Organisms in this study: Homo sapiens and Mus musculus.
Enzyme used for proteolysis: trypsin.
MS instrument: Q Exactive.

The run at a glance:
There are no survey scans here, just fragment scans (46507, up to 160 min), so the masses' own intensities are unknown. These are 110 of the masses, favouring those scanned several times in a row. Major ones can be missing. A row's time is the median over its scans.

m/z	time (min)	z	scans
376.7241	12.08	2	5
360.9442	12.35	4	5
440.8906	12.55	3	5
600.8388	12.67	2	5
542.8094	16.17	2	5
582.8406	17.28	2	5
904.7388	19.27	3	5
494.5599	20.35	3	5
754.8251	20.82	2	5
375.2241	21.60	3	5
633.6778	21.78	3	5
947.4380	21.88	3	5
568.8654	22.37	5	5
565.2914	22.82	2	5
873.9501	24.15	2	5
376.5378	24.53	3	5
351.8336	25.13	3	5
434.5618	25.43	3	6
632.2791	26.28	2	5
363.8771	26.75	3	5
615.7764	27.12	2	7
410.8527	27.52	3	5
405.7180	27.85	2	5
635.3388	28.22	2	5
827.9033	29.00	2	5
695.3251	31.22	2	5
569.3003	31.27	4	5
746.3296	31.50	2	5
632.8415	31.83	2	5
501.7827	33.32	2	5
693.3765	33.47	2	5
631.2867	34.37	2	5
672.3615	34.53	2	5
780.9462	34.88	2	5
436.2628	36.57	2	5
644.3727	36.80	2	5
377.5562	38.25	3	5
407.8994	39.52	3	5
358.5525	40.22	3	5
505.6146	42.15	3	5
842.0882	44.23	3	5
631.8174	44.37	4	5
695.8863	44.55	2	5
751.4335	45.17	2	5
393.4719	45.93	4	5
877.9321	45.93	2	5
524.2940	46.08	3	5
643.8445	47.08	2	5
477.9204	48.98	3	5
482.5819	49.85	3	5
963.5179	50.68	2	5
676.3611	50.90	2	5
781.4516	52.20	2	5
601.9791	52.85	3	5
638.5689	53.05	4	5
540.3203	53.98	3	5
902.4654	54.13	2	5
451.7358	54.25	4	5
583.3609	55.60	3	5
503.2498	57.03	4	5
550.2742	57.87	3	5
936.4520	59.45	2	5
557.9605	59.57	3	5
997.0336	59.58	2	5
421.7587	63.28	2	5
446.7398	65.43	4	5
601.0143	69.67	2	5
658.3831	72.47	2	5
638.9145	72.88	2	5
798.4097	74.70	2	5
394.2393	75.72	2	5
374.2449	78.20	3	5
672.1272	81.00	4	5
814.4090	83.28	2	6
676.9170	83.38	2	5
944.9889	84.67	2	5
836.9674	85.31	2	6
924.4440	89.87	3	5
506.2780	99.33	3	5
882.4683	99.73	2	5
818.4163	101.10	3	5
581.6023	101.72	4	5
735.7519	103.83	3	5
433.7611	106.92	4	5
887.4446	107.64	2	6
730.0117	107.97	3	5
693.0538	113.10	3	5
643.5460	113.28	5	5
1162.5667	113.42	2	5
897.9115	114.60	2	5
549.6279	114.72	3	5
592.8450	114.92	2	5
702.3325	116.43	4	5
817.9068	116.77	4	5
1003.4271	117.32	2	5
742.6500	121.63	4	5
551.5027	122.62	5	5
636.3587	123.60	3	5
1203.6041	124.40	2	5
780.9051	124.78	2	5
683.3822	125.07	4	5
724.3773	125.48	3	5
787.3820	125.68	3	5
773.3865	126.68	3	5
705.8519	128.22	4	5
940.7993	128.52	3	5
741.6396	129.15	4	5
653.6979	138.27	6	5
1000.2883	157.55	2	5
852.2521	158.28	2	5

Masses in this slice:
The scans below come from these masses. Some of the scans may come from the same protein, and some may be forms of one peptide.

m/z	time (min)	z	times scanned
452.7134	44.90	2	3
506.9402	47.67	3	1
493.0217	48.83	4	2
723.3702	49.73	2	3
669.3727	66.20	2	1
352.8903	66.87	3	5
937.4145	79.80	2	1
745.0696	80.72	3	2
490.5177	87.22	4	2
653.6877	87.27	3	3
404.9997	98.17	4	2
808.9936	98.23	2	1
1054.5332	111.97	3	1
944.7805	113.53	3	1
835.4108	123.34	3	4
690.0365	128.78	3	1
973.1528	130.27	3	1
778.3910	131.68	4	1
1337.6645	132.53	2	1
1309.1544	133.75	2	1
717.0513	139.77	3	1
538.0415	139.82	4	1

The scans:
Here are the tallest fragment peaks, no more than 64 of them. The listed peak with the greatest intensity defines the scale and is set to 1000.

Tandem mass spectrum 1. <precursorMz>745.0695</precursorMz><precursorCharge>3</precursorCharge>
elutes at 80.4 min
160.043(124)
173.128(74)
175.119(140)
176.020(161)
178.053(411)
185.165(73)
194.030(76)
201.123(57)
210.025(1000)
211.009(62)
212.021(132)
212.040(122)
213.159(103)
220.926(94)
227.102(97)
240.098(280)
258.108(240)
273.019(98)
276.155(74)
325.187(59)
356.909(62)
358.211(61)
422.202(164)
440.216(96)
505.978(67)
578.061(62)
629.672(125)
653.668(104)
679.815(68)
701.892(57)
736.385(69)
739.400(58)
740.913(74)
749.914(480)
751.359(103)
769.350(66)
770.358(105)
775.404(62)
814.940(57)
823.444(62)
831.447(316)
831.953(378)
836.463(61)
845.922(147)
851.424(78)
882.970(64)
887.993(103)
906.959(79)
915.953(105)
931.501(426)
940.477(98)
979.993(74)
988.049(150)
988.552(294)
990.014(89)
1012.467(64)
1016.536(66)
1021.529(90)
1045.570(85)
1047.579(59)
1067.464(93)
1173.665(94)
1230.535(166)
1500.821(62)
Peptide candidates:
1. EQLAKLM(+15.99)ATLRNTNPNFVR as its M+1 isotope | highly likely
Source protein: Myosin-9 (MYH9, P35579)
Peaks accounted for: y1 175.119 | y12^2+ 701.892 | y13^2+ 775.404 | y14^2+ 831.953 | y16^2+ 931.501 | y17^2+ 988.049 | b2 258.108 | b17^2+ 979.993 | b2-H2O 240.098 | y17^2+ 13C 988.552

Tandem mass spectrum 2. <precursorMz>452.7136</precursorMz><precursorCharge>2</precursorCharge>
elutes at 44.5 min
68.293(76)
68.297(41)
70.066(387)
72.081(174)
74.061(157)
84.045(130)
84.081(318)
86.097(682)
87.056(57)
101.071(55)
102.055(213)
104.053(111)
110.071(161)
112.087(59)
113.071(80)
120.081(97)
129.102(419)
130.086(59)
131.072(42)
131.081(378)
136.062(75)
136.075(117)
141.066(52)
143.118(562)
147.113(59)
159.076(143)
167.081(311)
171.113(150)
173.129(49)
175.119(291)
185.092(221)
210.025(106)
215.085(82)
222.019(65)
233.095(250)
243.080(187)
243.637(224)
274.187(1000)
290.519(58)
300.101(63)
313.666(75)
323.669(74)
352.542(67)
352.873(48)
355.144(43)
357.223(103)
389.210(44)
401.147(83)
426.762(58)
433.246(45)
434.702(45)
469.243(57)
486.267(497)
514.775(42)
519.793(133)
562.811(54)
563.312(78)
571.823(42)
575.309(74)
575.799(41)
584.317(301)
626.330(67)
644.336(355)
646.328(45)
Peptide candidates:
1. EMGTPDVR | almost certain
Source protein: Large ribosomal subunit protein eL31 (RPL31, P62899)
Peaks accounted for: y1 175.119 | y2 274.187 | y3 389.210 | y4 486.267 | y4^2+ 243.637 | y6 644.336 | y4-NH3 469.243 | y6-H2O 626.330 | y6-H2O^2+ 313.666 | b2-H2O 243.080 | b3-H2O 300.101 | b4-H2O 401.147 | a1 102.055 | a2 233.095 | imm P 70.066 | imm V 72.081 | imm T 74.061 | imm E-H2O 84.045 | imm M 104.053 | imm R-NH3 112.087

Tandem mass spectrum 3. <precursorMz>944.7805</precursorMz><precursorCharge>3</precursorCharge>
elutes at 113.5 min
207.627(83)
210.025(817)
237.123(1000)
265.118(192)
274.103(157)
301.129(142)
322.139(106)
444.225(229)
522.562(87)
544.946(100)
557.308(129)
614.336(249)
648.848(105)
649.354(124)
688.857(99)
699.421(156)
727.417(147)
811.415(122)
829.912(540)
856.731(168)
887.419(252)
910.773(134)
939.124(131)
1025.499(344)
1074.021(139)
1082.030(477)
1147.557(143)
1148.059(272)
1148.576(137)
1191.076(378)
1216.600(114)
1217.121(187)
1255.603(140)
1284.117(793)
Peptide candidates:
1. TYGESMLYLDGQRHFNSMSGPATLR as its M+1 isotope | highly likely
Source protein: Acyl-coenzyme A thioesterase 9, mitochondrial (ACOT9, Q9Y305)
Peaks accounted for: y15^2+ 829.912 | y16^2+ 887.419 | y18^2+ 1025.499 | y19^2+ 1082.030 | y20^2+ 1147.557 | y21^2+ 1191.076 | y22^2+ 1255.603 | y23^2+ 1284.117 | b2 265.118 | b3 322.139 | a2 237.123 | GES internal 274.103 | y20^2+ 13C 1148.059

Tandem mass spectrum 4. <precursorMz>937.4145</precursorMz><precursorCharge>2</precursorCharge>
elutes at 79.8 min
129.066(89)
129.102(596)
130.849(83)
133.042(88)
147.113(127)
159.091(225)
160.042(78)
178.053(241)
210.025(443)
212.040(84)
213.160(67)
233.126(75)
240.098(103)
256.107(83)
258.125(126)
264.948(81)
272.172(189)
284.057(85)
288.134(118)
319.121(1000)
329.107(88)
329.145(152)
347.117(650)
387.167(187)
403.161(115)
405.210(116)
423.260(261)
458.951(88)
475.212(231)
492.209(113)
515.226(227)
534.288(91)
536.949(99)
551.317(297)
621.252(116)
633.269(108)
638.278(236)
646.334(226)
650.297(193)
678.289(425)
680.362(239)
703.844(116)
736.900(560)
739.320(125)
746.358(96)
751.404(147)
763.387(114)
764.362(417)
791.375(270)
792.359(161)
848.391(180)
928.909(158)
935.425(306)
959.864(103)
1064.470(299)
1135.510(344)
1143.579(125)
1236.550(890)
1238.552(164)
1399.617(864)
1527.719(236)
Peptide candidates:
1. C(+57.02)WKYTAESSDTLC(+57.02)PR | almost certain
Source protein: Isoleucine--tRNA ligase, mitochondrial (IARS2, Q9NSE4)
Peaks accounted for: y2 272.172 | y5 646.334 | y7 848.391 | y8 935.425 | y9 1064.470 | y10 1135.510 | y11 1236.550 | y12 1399.617 | y13 1527.719 | y13^2+ 764.362 | b2 347.117 | b3 475.212 | b4 638.278 | b5 739.320 | b2-H2O 329.107 | b4-NH3 621.252 | b6-H2O 792.359 | a1 133.042 | a2 319.121 | parent-NH3^2+ 928.909 | imm W 159.091

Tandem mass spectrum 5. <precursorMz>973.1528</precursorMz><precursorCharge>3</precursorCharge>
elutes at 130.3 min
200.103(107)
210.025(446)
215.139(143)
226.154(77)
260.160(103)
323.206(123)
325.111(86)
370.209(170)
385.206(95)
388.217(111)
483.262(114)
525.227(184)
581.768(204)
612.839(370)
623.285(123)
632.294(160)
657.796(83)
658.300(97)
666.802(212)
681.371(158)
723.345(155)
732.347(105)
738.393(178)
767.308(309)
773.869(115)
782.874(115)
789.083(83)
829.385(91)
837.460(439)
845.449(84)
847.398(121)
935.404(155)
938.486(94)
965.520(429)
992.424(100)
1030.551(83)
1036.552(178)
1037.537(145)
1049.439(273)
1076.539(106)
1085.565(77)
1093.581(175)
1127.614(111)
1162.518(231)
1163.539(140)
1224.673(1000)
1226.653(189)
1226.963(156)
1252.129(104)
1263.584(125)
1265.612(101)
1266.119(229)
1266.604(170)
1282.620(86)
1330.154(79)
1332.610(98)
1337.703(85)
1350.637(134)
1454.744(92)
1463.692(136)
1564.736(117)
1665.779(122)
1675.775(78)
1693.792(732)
Peptide candidates:
1. SGRFSCEPAGGLTSLTEPPKGPGFGVQAGL | almost certain
Source protein: NADH dehydrogenase [ubiquinone] flavoprotein 2, mitochondrial (NDUFV2, P19404)
Peaks accounted for: y3 260.160 | y4 388.217 | y9 845.449 | y11 1030.551 | y12 1127.614 | y13 1224.673 | y13^2+ 612.839 | y15 1454.744 | b7 767.308 | b9 935.404 | b10 992.424 | b11 1049.439 | b11^2+ 525.227 | b12 1162.518 | b12^2+ 581.768 | b13 1263.584 | b13^2+ 632.294 | b14 1350.637 | b15 1463.692 | b15^2+ 732.347 | b16 1564.736 | b16^2+ 782.874 | b17 1693.792 | b17^2+ 847.398 | b26^2+ 1265.612 | y4-H2O 370.209 | b13-H2O^2+ 623.285 | b14-H2O 1332.610 | b14-H2O^2+ 666.802 | b15-H2O^2+ 723.345 | b16-H2O^2+ 773.869 | b17-H2O 1675.775 | b22-H2O^2+ 1076.539 | a17 1665.779 | QA internal 200.103 | LT internal 215.139 | PK internal 226.154 | PPK internal 323.206 | b26^2+ 13C 1266.119

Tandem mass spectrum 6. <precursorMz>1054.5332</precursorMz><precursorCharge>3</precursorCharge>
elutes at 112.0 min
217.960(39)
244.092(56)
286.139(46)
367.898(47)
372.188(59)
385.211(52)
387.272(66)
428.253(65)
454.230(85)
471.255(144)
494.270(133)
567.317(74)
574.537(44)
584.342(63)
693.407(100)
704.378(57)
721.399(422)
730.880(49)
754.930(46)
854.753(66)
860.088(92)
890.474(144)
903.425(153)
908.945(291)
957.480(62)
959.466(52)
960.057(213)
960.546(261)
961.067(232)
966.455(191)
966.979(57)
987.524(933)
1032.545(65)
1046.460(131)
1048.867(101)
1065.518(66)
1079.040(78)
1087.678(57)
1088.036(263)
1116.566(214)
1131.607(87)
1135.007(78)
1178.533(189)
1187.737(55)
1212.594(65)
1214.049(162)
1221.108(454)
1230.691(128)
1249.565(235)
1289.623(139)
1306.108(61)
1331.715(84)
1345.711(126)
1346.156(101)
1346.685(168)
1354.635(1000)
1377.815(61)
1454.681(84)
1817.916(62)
Peptide candidates:
1. SLGNVIHPDVVVN(+0.98)GGQDQSKEPPYGADVLR | highly likely
Source protein: Isoleucine--tRNA ligase, mitochondrial (IARS2, Q9NSE4)
Peaks accounted for: y3 387.272 | y8 890.474 | y9 987.524 | y9^2+ 494.270 | y10 1116.566 | y17^2+ 908.945 | y18^2+ 966.455 | y20^2+ 1065.518 | y23^2+ 1221.108 | y24^2+ 1289.623 | y25^2+ 1346.156 | b4 372.188 | b5 471.255 | b6 584.342 | b7 721.399 | b10 1032.545 | b11 1131.607 | b12 1230.691 | b13 1345.711 | b19^2+ 959.466 | b21^2+ 1088.036 | y23-NH3^2+ 1212.594 | b5-NH3 454.230 | b6-NH3 567.317 | b7-NH3 704.378 | b21-H2O^2+ 1079.040 | a7 693.407 | parent-NH3^3+ 1048.867 | QD internal 244.092 | ADV internal 286.139

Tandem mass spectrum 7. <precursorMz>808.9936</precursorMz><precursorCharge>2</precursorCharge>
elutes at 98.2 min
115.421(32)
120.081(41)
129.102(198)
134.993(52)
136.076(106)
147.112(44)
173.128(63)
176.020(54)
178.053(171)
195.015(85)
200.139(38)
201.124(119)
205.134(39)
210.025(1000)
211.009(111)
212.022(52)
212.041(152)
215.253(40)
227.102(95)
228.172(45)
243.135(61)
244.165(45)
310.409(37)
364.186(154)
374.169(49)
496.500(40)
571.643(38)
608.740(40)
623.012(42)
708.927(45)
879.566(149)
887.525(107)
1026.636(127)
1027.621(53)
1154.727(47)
Peptide candidates:
1. SIYVKFPLLKPSPK | almost certain
Source protein: Isoleucine--tRNA ligase, mitochondrial (IARS2, Q9NSE4)
Peaks accounted for: y1 147.112 | y2 244.165 | y8 879.566 | y9 1026.636 | y10 1154.727 | y12^2+ 708.927 | b2 201.124 | b3 364.186 | y1-H2O 129.102 | a2 173.128 | imm F 120.081 | imm Y 136.076

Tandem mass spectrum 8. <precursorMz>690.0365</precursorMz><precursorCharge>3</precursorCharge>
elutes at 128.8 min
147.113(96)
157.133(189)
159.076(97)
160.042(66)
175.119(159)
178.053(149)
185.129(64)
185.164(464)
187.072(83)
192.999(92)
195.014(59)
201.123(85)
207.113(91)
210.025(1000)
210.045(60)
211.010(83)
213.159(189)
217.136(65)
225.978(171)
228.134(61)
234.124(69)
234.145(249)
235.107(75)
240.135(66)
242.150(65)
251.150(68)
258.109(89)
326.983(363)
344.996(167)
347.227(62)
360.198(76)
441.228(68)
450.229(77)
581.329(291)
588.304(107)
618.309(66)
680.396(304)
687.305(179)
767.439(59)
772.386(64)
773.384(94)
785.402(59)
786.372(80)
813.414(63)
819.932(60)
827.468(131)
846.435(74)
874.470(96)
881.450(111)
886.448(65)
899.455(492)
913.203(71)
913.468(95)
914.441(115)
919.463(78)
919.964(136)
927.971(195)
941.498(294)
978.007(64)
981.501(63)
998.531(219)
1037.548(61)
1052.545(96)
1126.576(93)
Peptide candidates:
1. LVTQRDADVQNFVSFISK as its M+1 isotope | almost certain
Source protein: Enoyl-CoA delta isomerase 1, mitochondrial (ECI1, P42126)
Peaks accounted for: y1 147.113 | y2 234.145 | y3 347.227 | y5 581.329 | y6 680.396 | y7 827.468 | y8 941.498 | y14^2+ 813.414 | y16^2+ 927.971 | b2 213.159 | b8 899.455 | b8^2+ 450.229 | b9 998.531 | b10 1126.576 | y9-NH3 1052.545 | y16-NH3^2+ 919.463 | b8-H2O 881.450 | b8-H2O^2+ 441.228 | b9-NH3 981.501 | a2 185.164 | DA-CO internal 159.076 | DA internal 187.072 | VT internal 201.123 | SF-CO internal 207.113 | VQ internal 228.134 | SF internal 235.107 | y16-NH3^2+ 13C 919.964

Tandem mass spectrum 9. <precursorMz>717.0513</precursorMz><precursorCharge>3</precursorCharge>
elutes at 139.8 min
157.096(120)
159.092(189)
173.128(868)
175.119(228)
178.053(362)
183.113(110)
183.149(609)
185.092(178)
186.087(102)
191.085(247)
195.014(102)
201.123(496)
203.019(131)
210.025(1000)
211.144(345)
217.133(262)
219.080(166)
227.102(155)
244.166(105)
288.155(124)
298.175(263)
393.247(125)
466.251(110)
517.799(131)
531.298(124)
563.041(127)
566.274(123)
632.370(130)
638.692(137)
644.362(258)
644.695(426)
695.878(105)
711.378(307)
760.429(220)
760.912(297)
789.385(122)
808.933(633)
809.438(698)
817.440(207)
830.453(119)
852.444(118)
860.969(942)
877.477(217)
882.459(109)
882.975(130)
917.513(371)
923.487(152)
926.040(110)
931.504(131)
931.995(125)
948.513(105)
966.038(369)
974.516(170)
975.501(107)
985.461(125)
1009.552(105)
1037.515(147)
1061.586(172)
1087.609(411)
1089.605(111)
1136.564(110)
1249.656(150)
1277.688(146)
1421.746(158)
Peptide candidates:
1. MSPLSIVTALVDKIDMC(+57.02)KK | almost certain
Source protein: Acyl-coenzyme A thioesterase 9, mitochondrial (ACOT9, Q9Y305)
Peaks accounted for: y4 566.274 | y8 1037.515 | y10 1249.656 | y12 1421.746 | y12^2+ 711.378 | y13^2+ 760.912 | y15^2+ 860.969 | y16^2+ 917.513 | y17^2+ 966.038 | y17^3+ 644.362 | y18^2+ 1009.552 | b2 219.080 | y14-NH3^2+ 808.933 | a2 191.085 | SPL internal 298.175 | y17^3+ 13C 644.695 | y14-NH3^2+ 13C 809.438

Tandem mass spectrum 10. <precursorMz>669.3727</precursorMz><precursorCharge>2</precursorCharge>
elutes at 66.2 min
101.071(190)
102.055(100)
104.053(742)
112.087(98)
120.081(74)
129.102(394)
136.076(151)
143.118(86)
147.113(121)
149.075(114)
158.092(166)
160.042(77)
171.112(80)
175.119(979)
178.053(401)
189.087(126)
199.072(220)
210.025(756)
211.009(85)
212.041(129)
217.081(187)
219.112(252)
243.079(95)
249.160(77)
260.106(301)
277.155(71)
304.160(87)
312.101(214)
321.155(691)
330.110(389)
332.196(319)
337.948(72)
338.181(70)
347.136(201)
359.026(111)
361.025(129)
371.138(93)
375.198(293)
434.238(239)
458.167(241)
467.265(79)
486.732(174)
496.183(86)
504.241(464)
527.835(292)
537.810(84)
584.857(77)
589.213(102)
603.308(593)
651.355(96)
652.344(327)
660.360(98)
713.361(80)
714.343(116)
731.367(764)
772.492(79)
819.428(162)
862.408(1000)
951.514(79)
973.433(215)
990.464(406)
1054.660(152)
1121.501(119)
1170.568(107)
Peptide candidates: no peptide assigned
A peptide near this m/z would explain some peaks: ESMQMQVEAER (2+, m/z 669.29): y1 175.119 | b2 217.081 | y2 304.160 | y3 375.198 | y4 504.241 | y5 603.308 | y6 731.367 | y7 862.408 | y8 990.464 | y9 1121.501

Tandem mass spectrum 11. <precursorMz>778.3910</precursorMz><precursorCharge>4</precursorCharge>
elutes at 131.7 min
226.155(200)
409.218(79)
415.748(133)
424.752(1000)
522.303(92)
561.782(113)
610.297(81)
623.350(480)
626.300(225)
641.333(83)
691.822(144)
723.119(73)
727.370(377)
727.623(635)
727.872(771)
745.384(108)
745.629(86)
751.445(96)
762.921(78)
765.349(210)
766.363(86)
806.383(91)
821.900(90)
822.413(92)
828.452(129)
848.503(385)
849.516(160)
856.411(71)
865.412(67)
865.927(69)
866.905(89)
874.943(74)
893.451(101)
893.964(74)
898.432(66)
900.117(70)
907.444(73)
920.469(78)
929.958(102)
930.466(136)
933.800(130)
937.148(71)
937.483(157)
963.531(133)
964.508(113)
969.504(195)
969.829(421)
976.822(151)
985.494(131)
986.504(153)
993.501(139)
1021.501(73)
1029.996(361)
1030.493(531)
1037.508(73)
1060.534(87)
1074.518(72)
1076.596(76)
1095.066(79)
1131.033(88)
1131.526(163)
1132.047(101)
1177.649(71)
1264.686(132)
Peptide candidates:
1. MAPSAEERTTIHEMFLSTLDPKTISFR as its M+2 isotope | almost certain
Source protein: Acyl-coenzyme A thioesterase 9, mitochondrial (ACOT9, Q9Y305)
Peaks accounted for: y3 409.218 | y4 522.303 | y5 623.350 | y6 751.445 | y7 848.503 | y7^2+ 424.752 | y8 963.531 | y9 1076.596 | y10 1177.649 | y11 1264.686 | y13^2+ 762.921 | y14^2+ 828.452 | y16^3+ 641.333 | y24^3+ 937.148 | y25^3+ 969.504 | y25^4+ 727.370 | b20^2+ 1131.033 | y7-H2O^2+ 415.748 | y25^4+ 13C 727.623 | y25^4+ 13C2 727.872 | y24^3+ 13C 937.483 | b20^2+ 13C 1131.526

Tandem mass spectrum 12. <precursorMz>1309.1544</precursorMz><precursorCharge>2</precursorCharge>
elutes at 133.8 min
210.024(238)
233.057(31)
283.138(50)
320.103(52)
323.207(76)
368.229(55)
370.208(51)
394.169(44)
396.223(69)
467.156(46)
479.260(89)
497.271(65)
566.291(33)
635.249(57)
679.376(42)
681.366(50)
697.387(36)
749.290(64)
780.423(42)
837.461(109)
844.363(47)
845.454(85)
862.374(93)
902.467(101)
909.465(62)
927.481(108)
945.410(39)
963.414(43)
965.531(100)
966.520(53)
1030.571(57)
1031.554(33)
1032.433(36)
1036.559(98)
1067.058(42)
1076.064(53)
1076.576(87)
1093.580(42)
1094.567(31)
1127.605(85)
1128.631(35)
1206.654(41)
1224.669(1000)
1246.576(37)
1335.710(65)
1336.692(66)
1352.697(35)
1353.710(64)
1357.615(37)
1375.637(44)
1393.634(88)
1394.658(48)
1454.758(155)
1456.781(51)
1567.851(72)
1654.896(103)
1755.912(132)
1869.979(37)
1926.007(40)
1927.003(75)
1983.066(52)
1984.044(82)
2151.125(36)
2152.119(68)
Relative to scan 5, this peptide measures about 300.14 Da lighter. The peaks in common include scan 5's y9, y11, y12, y13 and y15. Moved by the same mass: that scan's b7 to 467.156 (b4 here), b9 to 635.249 (b6 here), b11 to 749.290 (b8 here), b12 to 862.374 (b9 here), b17 to 1393.634 (b14 here).
Peptide candidates:
1. FSCEPAGGLTSLTEPPKGPGFGVQAGL | almost certain
Source protein: NADH dehydrogenase [ubiquinone] flavoprotein 2, mitochondrial (NDUFV2, P19404)
Peaks accounted for: y9 845.454 | y10 902.467 | y11 1030.571 | y12 1127.605 | y13 1224.669 | y14 1353.710 | y15 1454.758 | y16 1567.851 | y17 1654.896 | y18 1755.912 | y20 1926.007 | y21 1983.066 | y23 2151.125 | y23^2+ 1076.064 | b4 467.156 | b6 635.249 | b8 749.290 | b9 862.374 | b10 963.414 | b14 1393.634 | y4-H2O 370.208 | y14-H2O 1335.710 | y14-NH3 1336.692 | y23-H2O^2+ 1067.058 | b3-H2O 320.103 | b9-H2O 844.363 | b10-H2O 945.410 | b11-H2O 1032.433 | b13-H2O 1246.576 | b14-H2O 1375.637 | CE internal 233.057 | PAGG internal 283.138 | PPK internal 323.207 | PAGGL internal 396.223 | PAGGLT internal 497.271 | y20 13C 1927.003 | y23 13C 2152.119

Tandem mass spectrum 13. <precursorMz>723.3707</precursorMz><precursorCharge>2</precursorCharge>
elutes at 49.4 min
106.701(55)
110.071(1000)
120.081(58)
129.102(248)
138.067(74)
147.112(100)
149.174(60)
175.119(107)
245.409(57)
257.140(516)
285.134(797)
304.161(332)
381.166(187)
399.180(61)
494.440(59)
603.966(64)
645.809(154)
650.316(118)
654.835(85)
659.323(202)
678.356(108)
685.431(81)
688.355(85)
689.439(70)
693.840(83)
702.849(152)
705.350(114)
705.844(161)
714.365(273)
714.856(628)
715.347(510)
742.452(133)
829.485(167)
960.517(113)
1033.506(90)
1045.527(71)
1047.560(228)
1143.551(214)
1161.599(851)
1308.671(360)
Peptide candidates:
1. HFNSMSGPATLRK | almost certain
Source protein: Acyl-coenzyme A thioesterase 9, mitochondrial (ACOT9, Q9Y305)
Peaks accounted for: y1 147.112 | y6 685.431 | y7 742.452 | y8 829.485 | y9 960.517 | y10 1047.560 | y11 1161.599 | y12 1308.671 | y12^2+ 654.835 | b2 285.134 | b3 399.180 | b12^2+ 650.316 | y1-H2O 129.102 | b3-H2O 381.166 | a2 257.140 | parent-H2O^2+ 714.365 | parent-NH3^2+ 714.856 | imm H 110.071 | imm F 120.081

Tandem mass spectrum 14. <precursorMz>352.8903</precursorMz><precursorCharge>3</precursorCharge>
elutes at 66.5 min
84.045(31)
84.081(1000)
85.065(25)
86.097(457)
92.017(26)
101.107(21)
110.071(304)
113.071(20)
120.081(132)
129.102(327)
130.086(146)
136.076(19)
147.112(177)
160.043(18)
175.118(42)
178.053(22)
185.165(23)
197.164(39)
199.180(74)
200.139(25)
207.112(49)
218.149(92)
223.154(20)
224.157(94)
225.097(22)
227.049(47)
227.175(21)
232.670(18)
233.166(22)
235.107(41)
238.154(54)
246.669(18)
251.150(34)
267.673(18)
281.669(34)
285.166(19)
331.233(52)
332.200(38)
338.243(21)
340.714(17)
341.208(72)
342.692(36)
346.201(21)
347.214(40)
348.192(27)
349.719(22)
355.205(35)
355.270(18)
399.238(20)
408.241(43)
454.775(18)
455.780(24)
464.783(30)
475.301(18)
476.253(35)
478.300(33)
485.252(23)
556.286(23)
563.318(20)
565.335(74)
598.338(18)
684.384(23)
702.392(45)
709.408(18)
Peptide candidates:
1. KLLHSFLAK | almost certain
Source protein: Acyl-coenzyme A thioesterase 9, mitochondrial (ACOT9, Q9Y305)
Peaks accounted for: y1 147.112 | y2 218.149 | y3 331.233 | y4 478.300 | y5 565.335 | y6 702.392 | y7^2+ 408.241 | y8^2+ 464.783 | b3 355.270 | b4^2+ 246.669 | b8^2+ 455.780 | y1-H2O 129.102 | y1-NH3 130.086 | y2-H2O 200.139 | y6-H2O 684.384 | y6-H2O^2+ 342.692 | y7-H2O^2+ 399.238 | b3-NH3 338.243 | b4-NH3 475.301 | b4-NH3^2+ 238.154 | b5-NH3^2+ 281.669 | b6-NH3 709.408 | b6-NH3^2+ 355.205 | a1 101.107 | parent-NH3^3+ 347.214 | LL-CO internal 199.180 | SF-CO internal 207.112 | LH-CO internal 223.154 | HS internal 225.097 | LL internal 227.175 | SF internal 235.107 | LH internal 251.150 | SFL internal 348.192 | LHSF internal 485.252 | imm K-NH3 84.081 | imm L/I 86.097 | imm H 110.071 | imm F 120.081

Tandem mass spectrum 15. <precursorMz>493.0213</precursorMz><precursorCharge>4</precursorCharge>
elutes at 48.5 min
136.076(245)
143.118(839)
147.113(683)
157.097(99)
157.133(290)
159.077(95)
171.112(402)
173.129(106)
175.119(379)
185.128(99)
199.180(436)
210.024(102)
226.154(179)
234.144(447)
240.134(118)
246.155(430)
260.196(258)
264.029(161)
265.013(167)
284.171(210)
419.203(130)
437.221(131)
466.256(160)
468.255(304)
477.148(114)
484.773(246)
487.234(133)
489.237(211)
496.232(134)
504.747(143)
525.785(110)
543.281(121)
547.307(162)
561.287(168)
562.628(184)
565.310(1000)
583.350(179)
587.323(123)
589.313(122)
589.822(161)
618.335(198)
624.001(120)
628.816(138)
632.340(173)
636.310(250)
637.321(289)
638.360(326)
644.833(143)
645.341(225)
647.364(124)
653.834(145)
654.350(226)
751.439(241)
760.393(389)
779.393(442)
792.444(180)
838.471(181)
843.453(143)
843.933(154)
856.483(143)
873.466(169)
Peptide candidates:
1. VALKGNIETNHNLPPSHK | almost certain
Source protein: Isocitrate dehydrogenase [NAD] subunit gamma, mitochondrial (IDH3G, P51553)
Peaks accounted for: y1 147.113 | y2 284.171 | y4 468.255 | y5 565.310 | y7 792.444 | y11^2+ 637.321 | y14^2+ 779.393 | y17^3+ 624.001 | b2 171.112 | b6 583.350 | b11^2+ 589.313 | b16^2+ 843.453 | b16^3+ 562.628 | b5-H2O^2+ 226.154 | a2 143.118 | PPSH internal 419.203

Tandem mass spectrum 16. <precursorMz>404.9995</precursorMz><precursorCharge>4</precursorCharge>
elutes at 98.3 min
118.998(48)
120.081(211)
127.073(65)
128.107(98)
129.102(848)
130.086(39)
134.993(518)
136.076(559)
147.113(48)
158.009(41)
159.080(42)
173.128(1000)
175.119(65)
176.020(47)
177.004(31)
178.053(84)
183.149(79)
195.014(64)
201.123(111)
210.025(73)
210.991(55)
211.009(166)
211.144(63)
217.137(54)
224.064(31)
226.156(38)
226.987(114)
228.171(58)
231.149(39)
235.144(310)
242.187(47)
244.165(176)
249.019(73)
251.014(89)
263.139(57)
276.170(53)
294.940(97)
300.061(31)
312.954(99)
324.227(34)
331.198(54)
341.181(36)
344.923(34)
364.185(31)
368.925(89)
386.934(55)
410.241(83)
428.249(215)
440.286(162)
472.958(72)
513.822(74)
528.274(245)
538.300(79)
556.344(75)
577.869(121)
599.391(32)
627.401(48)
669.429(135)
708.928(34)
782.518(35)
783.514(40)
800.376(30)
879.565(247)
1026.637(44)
Same neutral mass as scan 7, at another charge and at about the same time. Shared peaks include scan 7's b2, b3, y1, y2, y8, y9 and y12^2+.
Peptide candidates:
1. SIYVKFPLLKPSPK | almost certain
Source protein: Isoleucine--tRNA ligase, mitochondrial (IARS2, Q9NSE4)
Peaks accounted for: y1 147.113 | y2 244.165 | y3 331.198 | y4 428.249 | y5 556.344 | y6 669.429 | y7 782.518 | y8 879.565 | y8^2+ 440.286 | y9 1026.637 | y9^2+ 513.822 | y10^2+ 577.869 | y11^2+ 627.401 | y12^2+ 708.928 | y12^3+ 472.958 | b2 201.123 | b3 364.185 | y1-H2O 129.102 | y1-NH3 130.086 | y2-H2O 226.156 | y4-H2O 410.241 | a2 173.128 | PL-CO internal 183.149 | PL internal 211.144 | VK internal 228.171 | YV-CO internal 235.144 | LK internal 242.187 | YV internal 263.139 | KF internal 276.170 | PLL internal 324.227 | YVKF internal 538.300 | imm F 120.081 | imm Y 136.076

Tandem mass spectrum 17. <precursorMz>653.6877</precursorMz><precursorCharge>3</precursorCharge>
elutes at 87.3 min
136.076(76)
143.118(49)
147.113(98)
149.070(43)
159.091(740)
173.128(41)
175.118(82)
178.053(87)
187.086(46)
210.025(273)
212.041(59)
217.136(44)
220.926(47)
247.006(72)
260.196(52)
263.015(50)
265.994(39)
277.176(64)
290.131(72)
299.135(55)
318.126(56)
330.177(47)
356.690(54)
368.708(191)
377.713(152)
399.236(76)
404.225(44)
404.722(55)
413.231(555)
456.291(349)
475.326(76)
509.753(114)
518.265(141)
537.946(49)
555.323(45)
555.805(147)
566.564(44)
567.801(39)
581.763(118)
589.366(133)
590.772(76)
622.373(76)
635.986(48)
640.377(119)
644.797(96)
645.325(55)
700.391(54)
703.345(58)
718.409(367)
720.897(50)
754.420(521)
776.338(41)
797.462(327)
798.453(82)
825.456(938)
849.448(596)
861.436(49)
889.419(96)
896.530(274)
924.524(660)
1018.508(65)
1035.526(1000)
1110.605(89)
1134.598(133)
Peptide candidates:
1. SRVLPSNAVWMENSKLK | almost certain
Source protein: Acyl-coenzyme A thioesterase 9, mitochondrial (ACOT9, Q9Y305)
Peaks accounted for: y1 147.113 | y2 260.196 | y4 475.326 | y5 589.366 | y6 718.409 | y7 849.448 | y8 1035.526 | y8^2+ 518.265 | y9 1134.598 | y9^2+ 567.801 | b4 456.291 | b5^2+ 277.176 | b6 640.377 | b7 754.420 | b7^2+ 377.713 | b8 825.456 | b8^2+ 413.231 | b9 924.524 | b10 1110.605 | b10^2+ 555.805 | y6-H2O 700.391 | y8-NH3 1018.508 | y8-NH3^2+ 509.753 | b7-H2O^2+ 368.708 | b8-H2O^2+ 404.225 | b8-NH3^2+ 404.722 | a8 797.462 | a9 896.530 | WM-CO internal 290.131 | PSN internal 299.135 | WM internal 318.126 | NSK internal 330.177 | imm W 159.091

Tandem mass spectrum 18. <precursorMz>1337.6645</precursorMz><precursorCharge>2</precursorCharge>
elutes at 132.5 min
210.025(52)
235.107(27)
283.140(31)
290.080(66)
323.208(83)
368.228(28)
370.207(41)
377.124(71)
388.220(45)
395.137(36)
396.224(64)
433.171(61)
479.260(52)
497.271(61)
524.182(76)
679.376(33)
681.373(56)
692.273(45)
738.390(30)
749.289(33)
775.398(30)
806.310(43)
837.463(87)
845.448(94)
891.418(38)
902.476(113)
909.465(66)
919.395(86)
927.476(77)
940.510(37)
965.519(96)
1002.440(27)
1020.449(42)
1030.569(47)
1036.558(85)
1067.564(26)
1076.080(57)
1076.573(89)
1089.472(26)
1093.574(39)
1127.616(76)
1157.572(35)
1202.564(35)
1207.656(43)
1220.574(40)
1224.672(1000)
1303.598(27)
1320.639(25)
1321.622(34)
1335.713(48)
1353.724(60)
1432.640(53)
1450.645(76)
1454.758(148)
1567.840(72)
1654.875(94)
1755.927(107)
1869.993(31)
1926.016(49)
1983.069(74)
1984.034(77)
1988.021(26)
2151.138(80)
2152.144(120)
Compared with scan 12, the neutral mass is about 57.02 Da heavier. The peaks in common include scan 12's y15, y16, y17, y18, y20, y21, y23 and y23^2+. Shifted by that mass: scan 12's b4 to 524.182, b6 to 692.273, b8 to 806.310, b9 to 919.395, b10 to 1020.449.
Peptide candidates:
1. FSC(+57.02)EPAGGLTSLTEPPKGPGFGVQAGL | almost certain
Source protein: NADH dehydrogenase [ubiquinone] flavoprotein 2, mitochondrial (NDUFV2, P19404)
Peaks accounted for: y4 388.220 | y9 845.448 | y10 902.476 | y11 1030.569 | y12 1127.616 | y13 1224.672 | y14 1353.724 | y15 1454.758 | y16 1567.840 | y17 1654.875 | y18 1755.927 | y20 1926.016 | y21 1983.069 | y23 2151.138 | y23^2+ 1076.080 | b2 235.107 | b3 395.137 | b4 524.182 | b6 692.273 | b7 749.289 | b8 806.310 | b9 919.395 | b10 1020.449 | b12 1220.574 | b13 1321.622 | b14 1450.645 | y4-H2O 370.207 | y13-NH3 1207.656 | y14-H2O 1335.713 | y23-NH3^2+ 1067.564 | b3-H2O 377.124 | b10-H2O 1002.440 | b11-H2O 1089.472 | b12-H2O 1202.564 | b13-H2O 1303.598 | b14-H2O 1432.640 | PAGG internal 283.140 | C(+57.02)E internal 290.080 | PPK internal 323.208 | PAGGL internal 396.224 | PAGGLT internal 497.271 | y23^2+ 13C 1076.573 | y23 13C 2152.144

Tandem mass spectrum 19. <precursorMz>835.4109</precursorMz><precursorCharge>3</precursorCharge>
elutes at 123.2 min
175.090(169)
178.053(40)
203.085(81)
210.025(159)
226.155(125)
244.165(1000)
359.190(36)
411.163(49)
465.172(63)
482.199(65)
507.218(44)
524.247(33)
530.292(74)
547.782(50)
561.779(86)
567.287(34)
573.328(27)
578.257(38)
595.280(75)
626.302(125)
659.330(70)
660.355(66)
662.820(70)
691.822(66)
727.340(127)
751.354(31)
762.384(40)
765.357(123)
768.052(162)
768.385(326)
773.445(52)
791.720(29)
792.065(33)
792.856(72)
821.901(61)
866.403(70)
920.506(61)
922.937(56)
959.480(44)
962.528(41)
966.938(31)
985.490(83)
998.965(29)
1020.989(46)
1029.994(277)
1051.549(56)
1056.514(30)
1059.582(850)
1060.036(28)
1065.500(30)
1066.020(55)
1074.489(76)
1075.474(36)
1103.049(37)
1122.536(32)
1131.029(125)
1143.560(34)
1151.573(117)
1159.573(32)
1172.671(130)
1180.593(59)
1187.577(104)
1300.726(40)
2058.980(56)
Peptide candidates:
1. MAPSAEERTTIHEMFLSTLDPK | almost certain
Source protein: Acyl-coenzyme A thioesterase 9, mitochondrial (ACOT9, Q9Y305)
Peaks accounted for: y2 244.165 | y3 359.190 | y5 573.328 | y6 660.355 | y7 773.445 | y8 920.506 | y9 1051.549 | y10 1180.593 | y11^2+ 659.330 | y16^2+ 959.480 | y19^2+ 1103.049 | y20^2+ 1151.573 | y20^3+ 768.052 | b2 203.085 | b10 1074.489 | b11 1187.577 | b12^2+ 662.820 | b13^2+ 727.340 | b14^2+ 792.856 | b15^2+ 866.403 | b16^2+ 922.937 | b20^2+ 1131.029 | y2-H2O 226.155 | b20-NH3^2+ 1122.536 | a2 175.090 | a11 1159.573 | y20^3+ 13C 768.385
Apparently also in the isolation window: AANNGALPPDLSYIVR (2+, m/z 835.95): y8 962.528 | y9 1059.582 | y10 1172.671 | y12 1300.726

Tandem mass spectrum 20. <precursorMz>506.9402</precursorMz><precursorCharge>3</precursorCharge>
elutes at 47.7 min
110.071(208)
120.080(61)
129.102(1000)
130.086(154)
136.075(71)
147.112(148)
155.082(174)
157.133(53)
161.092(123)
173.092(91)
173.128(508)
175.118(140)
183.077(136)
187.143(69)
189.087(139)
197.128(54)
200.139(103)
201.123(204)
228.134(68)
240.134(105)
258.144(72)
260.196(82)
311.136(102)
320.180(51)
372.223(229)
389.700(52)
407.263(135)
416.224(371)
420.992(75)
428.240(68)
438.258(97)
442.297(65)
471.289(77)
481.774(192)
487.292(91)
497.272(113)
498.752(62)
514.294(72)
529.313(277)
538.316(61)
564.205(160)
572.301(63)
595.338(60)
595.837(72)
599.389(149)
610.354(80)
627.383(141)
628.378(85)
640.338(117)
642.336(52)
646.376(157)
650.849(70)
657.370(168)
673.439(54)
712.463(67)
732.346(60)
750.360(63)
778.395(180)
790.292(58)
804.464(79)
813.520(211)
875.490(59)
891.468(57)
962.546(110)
Peptide candidates:
1. EAQNLSAMEIRKK as its M+1 isotope | highly likely
Source protein: Isoleucine--tRNA ligase, mitochondrial (IARS2, Q9NSE4)
Peaks accounted for: y1 147.112 | y5 673.439 | y7^2+ 438.258 | y8 962.546 | y8^2+ 481.774 | y9^2+ 538.316 | y10^2+ 595.338 | y1-H2O 129.102 | y1-NH3 130.086 | y9-H2O^2+ 529.313 | y11-NH3^2+ 650.849 | b2-H2O 183.077 | b3-H2O 311.136 | a2 173.092 | y10^2+ 13C 595.837

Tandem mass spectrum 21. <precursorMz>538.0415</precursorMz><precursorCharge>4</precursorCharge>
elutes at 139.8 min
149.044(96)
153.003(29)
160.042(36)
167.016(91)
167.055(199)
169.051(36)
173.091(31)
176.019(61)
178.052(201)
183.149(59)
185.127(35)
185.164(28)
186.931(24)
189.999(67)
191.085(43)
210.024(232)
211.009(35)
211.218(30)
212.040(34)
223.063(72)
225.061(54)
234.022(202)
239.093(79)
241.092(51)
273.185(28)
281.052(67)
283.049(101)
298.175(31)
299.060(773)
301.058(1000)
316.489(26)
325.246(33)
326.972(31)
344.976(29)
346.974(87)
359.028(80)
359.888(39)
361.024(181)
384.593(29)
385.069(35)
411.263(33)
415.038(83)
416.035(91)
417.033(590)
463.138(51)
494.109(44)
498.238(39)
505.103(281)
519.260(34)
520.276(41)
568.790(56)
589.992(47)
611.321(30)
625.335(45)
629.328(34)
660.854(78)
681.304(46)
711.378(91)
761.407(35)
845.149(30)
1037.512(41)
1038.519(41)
Peptide candidates:
1. MSPLSIVTALVDKIDMC(+57.02)KK | highly likely
Source protein: Acyl-coenzyme A thioesterase 9, mitochondrial (ACOT9, Q9Y305)
Peaks accounted for: y5 681.304 | y8 1037.512 | y8^2+ 519.260 | y9^2+ 568.790 | y10^2+ 625.335 | y11^2+ 660.854 | y12^2+ 711.378 | b6 629.328 | b5-H2O 498.238 | b6-H2O 611.321 | a2 191.085 | y8 13C 1038.519

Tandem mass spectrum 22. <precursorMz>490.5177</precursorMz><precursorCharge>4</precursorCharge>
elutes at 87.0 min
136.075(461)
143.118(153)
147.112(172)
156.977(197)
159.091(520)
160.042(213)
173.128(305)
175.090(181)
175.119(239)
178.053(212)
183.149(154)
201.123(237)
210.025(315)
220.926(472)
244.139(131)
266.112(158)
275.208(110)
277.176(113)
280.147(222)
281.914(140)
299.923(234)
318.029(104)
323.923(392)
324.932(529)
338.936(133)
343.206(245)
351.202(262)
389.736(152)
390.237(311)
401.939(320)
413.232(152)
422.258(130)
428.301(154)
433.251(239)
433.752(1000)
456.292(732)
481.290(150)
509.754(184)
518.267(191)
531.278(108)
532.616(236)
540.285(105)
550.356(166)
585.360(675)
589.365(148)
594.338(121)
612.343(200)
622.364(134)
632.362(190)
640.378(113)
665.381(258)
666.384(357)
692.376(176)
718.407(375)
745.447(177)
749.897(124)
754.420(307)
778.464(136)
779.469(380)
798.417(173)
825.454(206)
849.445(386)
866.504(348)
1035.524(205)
Same neutral mass as scan 17, in a different charge state and at about the same time. Shared peaks include scan 17's b8, b8^2+, y1, y5, y6, y7, y8 and y8^2+.
Peptide candidates:
1. SRVLPSNAVWMENSKLK | almost certain
Source protein: Acyl-coenzyme A thioesterase 9, mitochondrial (ACOT9, Q9Y305)
Peaks accounted for: y1 147.112 | y5 589.365 | y6 718.407 | y7 849.445 | y8 1035.524 | y8^2+ 518.267 | b2 244.139 | b3 343.206 | b4 456.292 | b5^2+ 277.176 | b6 640.378 | b7 754.420 | b8 825.454 | b8^2+ 413.232 | y8-NH3^2+ 509.754 | b6-H2O 622.364 | imm W 159.091

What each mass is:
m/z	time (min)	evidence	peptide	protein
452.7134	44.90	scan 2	EMGTPDVR	RPL31
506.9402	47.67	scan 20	EAQNLSAMEIRKK as its M+1 isotope	IARS2
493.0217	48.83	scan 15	VALKGNIETNHNLPPSHK	IDH3G
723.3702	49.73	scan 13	HFNSMSGPATLRK	ACOT9
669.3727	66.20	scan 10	unassigned	-
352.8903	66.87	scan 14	KLLHSFLAK	ACOT9
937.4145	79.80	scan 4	C(+57.02)WKYTAESSDTLC(+57.02)PR	IARS2
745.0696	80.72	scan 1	EQLAKLM(+15.99)ATLRNTNPNFVR as its M+1 isotope	MYH9
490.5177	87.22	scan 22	SRVLPSNAVWMENSKLK	ACOT9
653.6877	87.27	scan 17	SRVLPSNAVWMENSKLK	ACOT9
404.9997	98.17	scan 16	SIYVKFPLLKPSPK	IARS2
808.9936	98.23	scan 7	SIYVKFPLLKPSPK	IARS2
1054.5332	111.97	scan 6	SLGNVIHPDVVVN(+0.98)GGQDQSKEPPYGADVLR	IARS2
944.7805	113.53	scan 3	TYGESMLYLDGQRHFNSMSGPATLR as its M+1 isotope	ACOT9
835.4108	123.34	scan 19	MAPSAEERTTIHEMFLSTLDPK	ACOT9
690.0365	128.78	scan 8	LVTQRDADVQNFVSFISK as its M+1 isotope	ECI1
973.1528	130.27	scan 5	SGRFSCEPAGGLTSLTEPPKGPGFGVQAGL	NDUFV2
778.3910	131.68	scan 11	MAPSAEERTTIHEMFLSTLDPKTISFR as its M+2 isotope	ACOT9
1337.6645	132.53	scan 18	FSC(+57.02)EPAGGLTSLTEPPKGPGFGVQAGL	NDUFV2
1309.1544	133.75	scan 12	FSCEPAGGLTSLTEPPKGPGFGVQAGL	NDUFV2
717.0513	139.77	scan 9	MSPLSIVTALVDKIDMC(+57.02)KK	ACOT9
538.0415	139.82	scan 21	MSPLSIVTALVDKIDMC(+57.02)KK	ACOT9

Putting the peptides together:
- Scans 3, 9, 11, 13, 14, 17, 19, 21 and 22: 7 peptides of Acyl-coenzyme A thioesterase 9, mitochondrial (ACOT9, Q9Y305). These scans cover residues 65-73, 139-157, 251-294 and 408-433 of its 439 residues.
- Scans 4, 6, 7, 16 and 20: 4 peptides of Isoleucine--tRNA ligase, mitochondrial (IARS2, Q9NSE4). These scans cover residues 171-183, 268-281, 668-697 and 990-1004 of its 1012 residues.
- Scans 5, 12 and 18: 2 peptides of NADH dehydrogenase [ubiquinone] flavoprotein 2, mitochondrial (NDUFV2, P19404). These scans cover residues 220-249 of its 249 residues.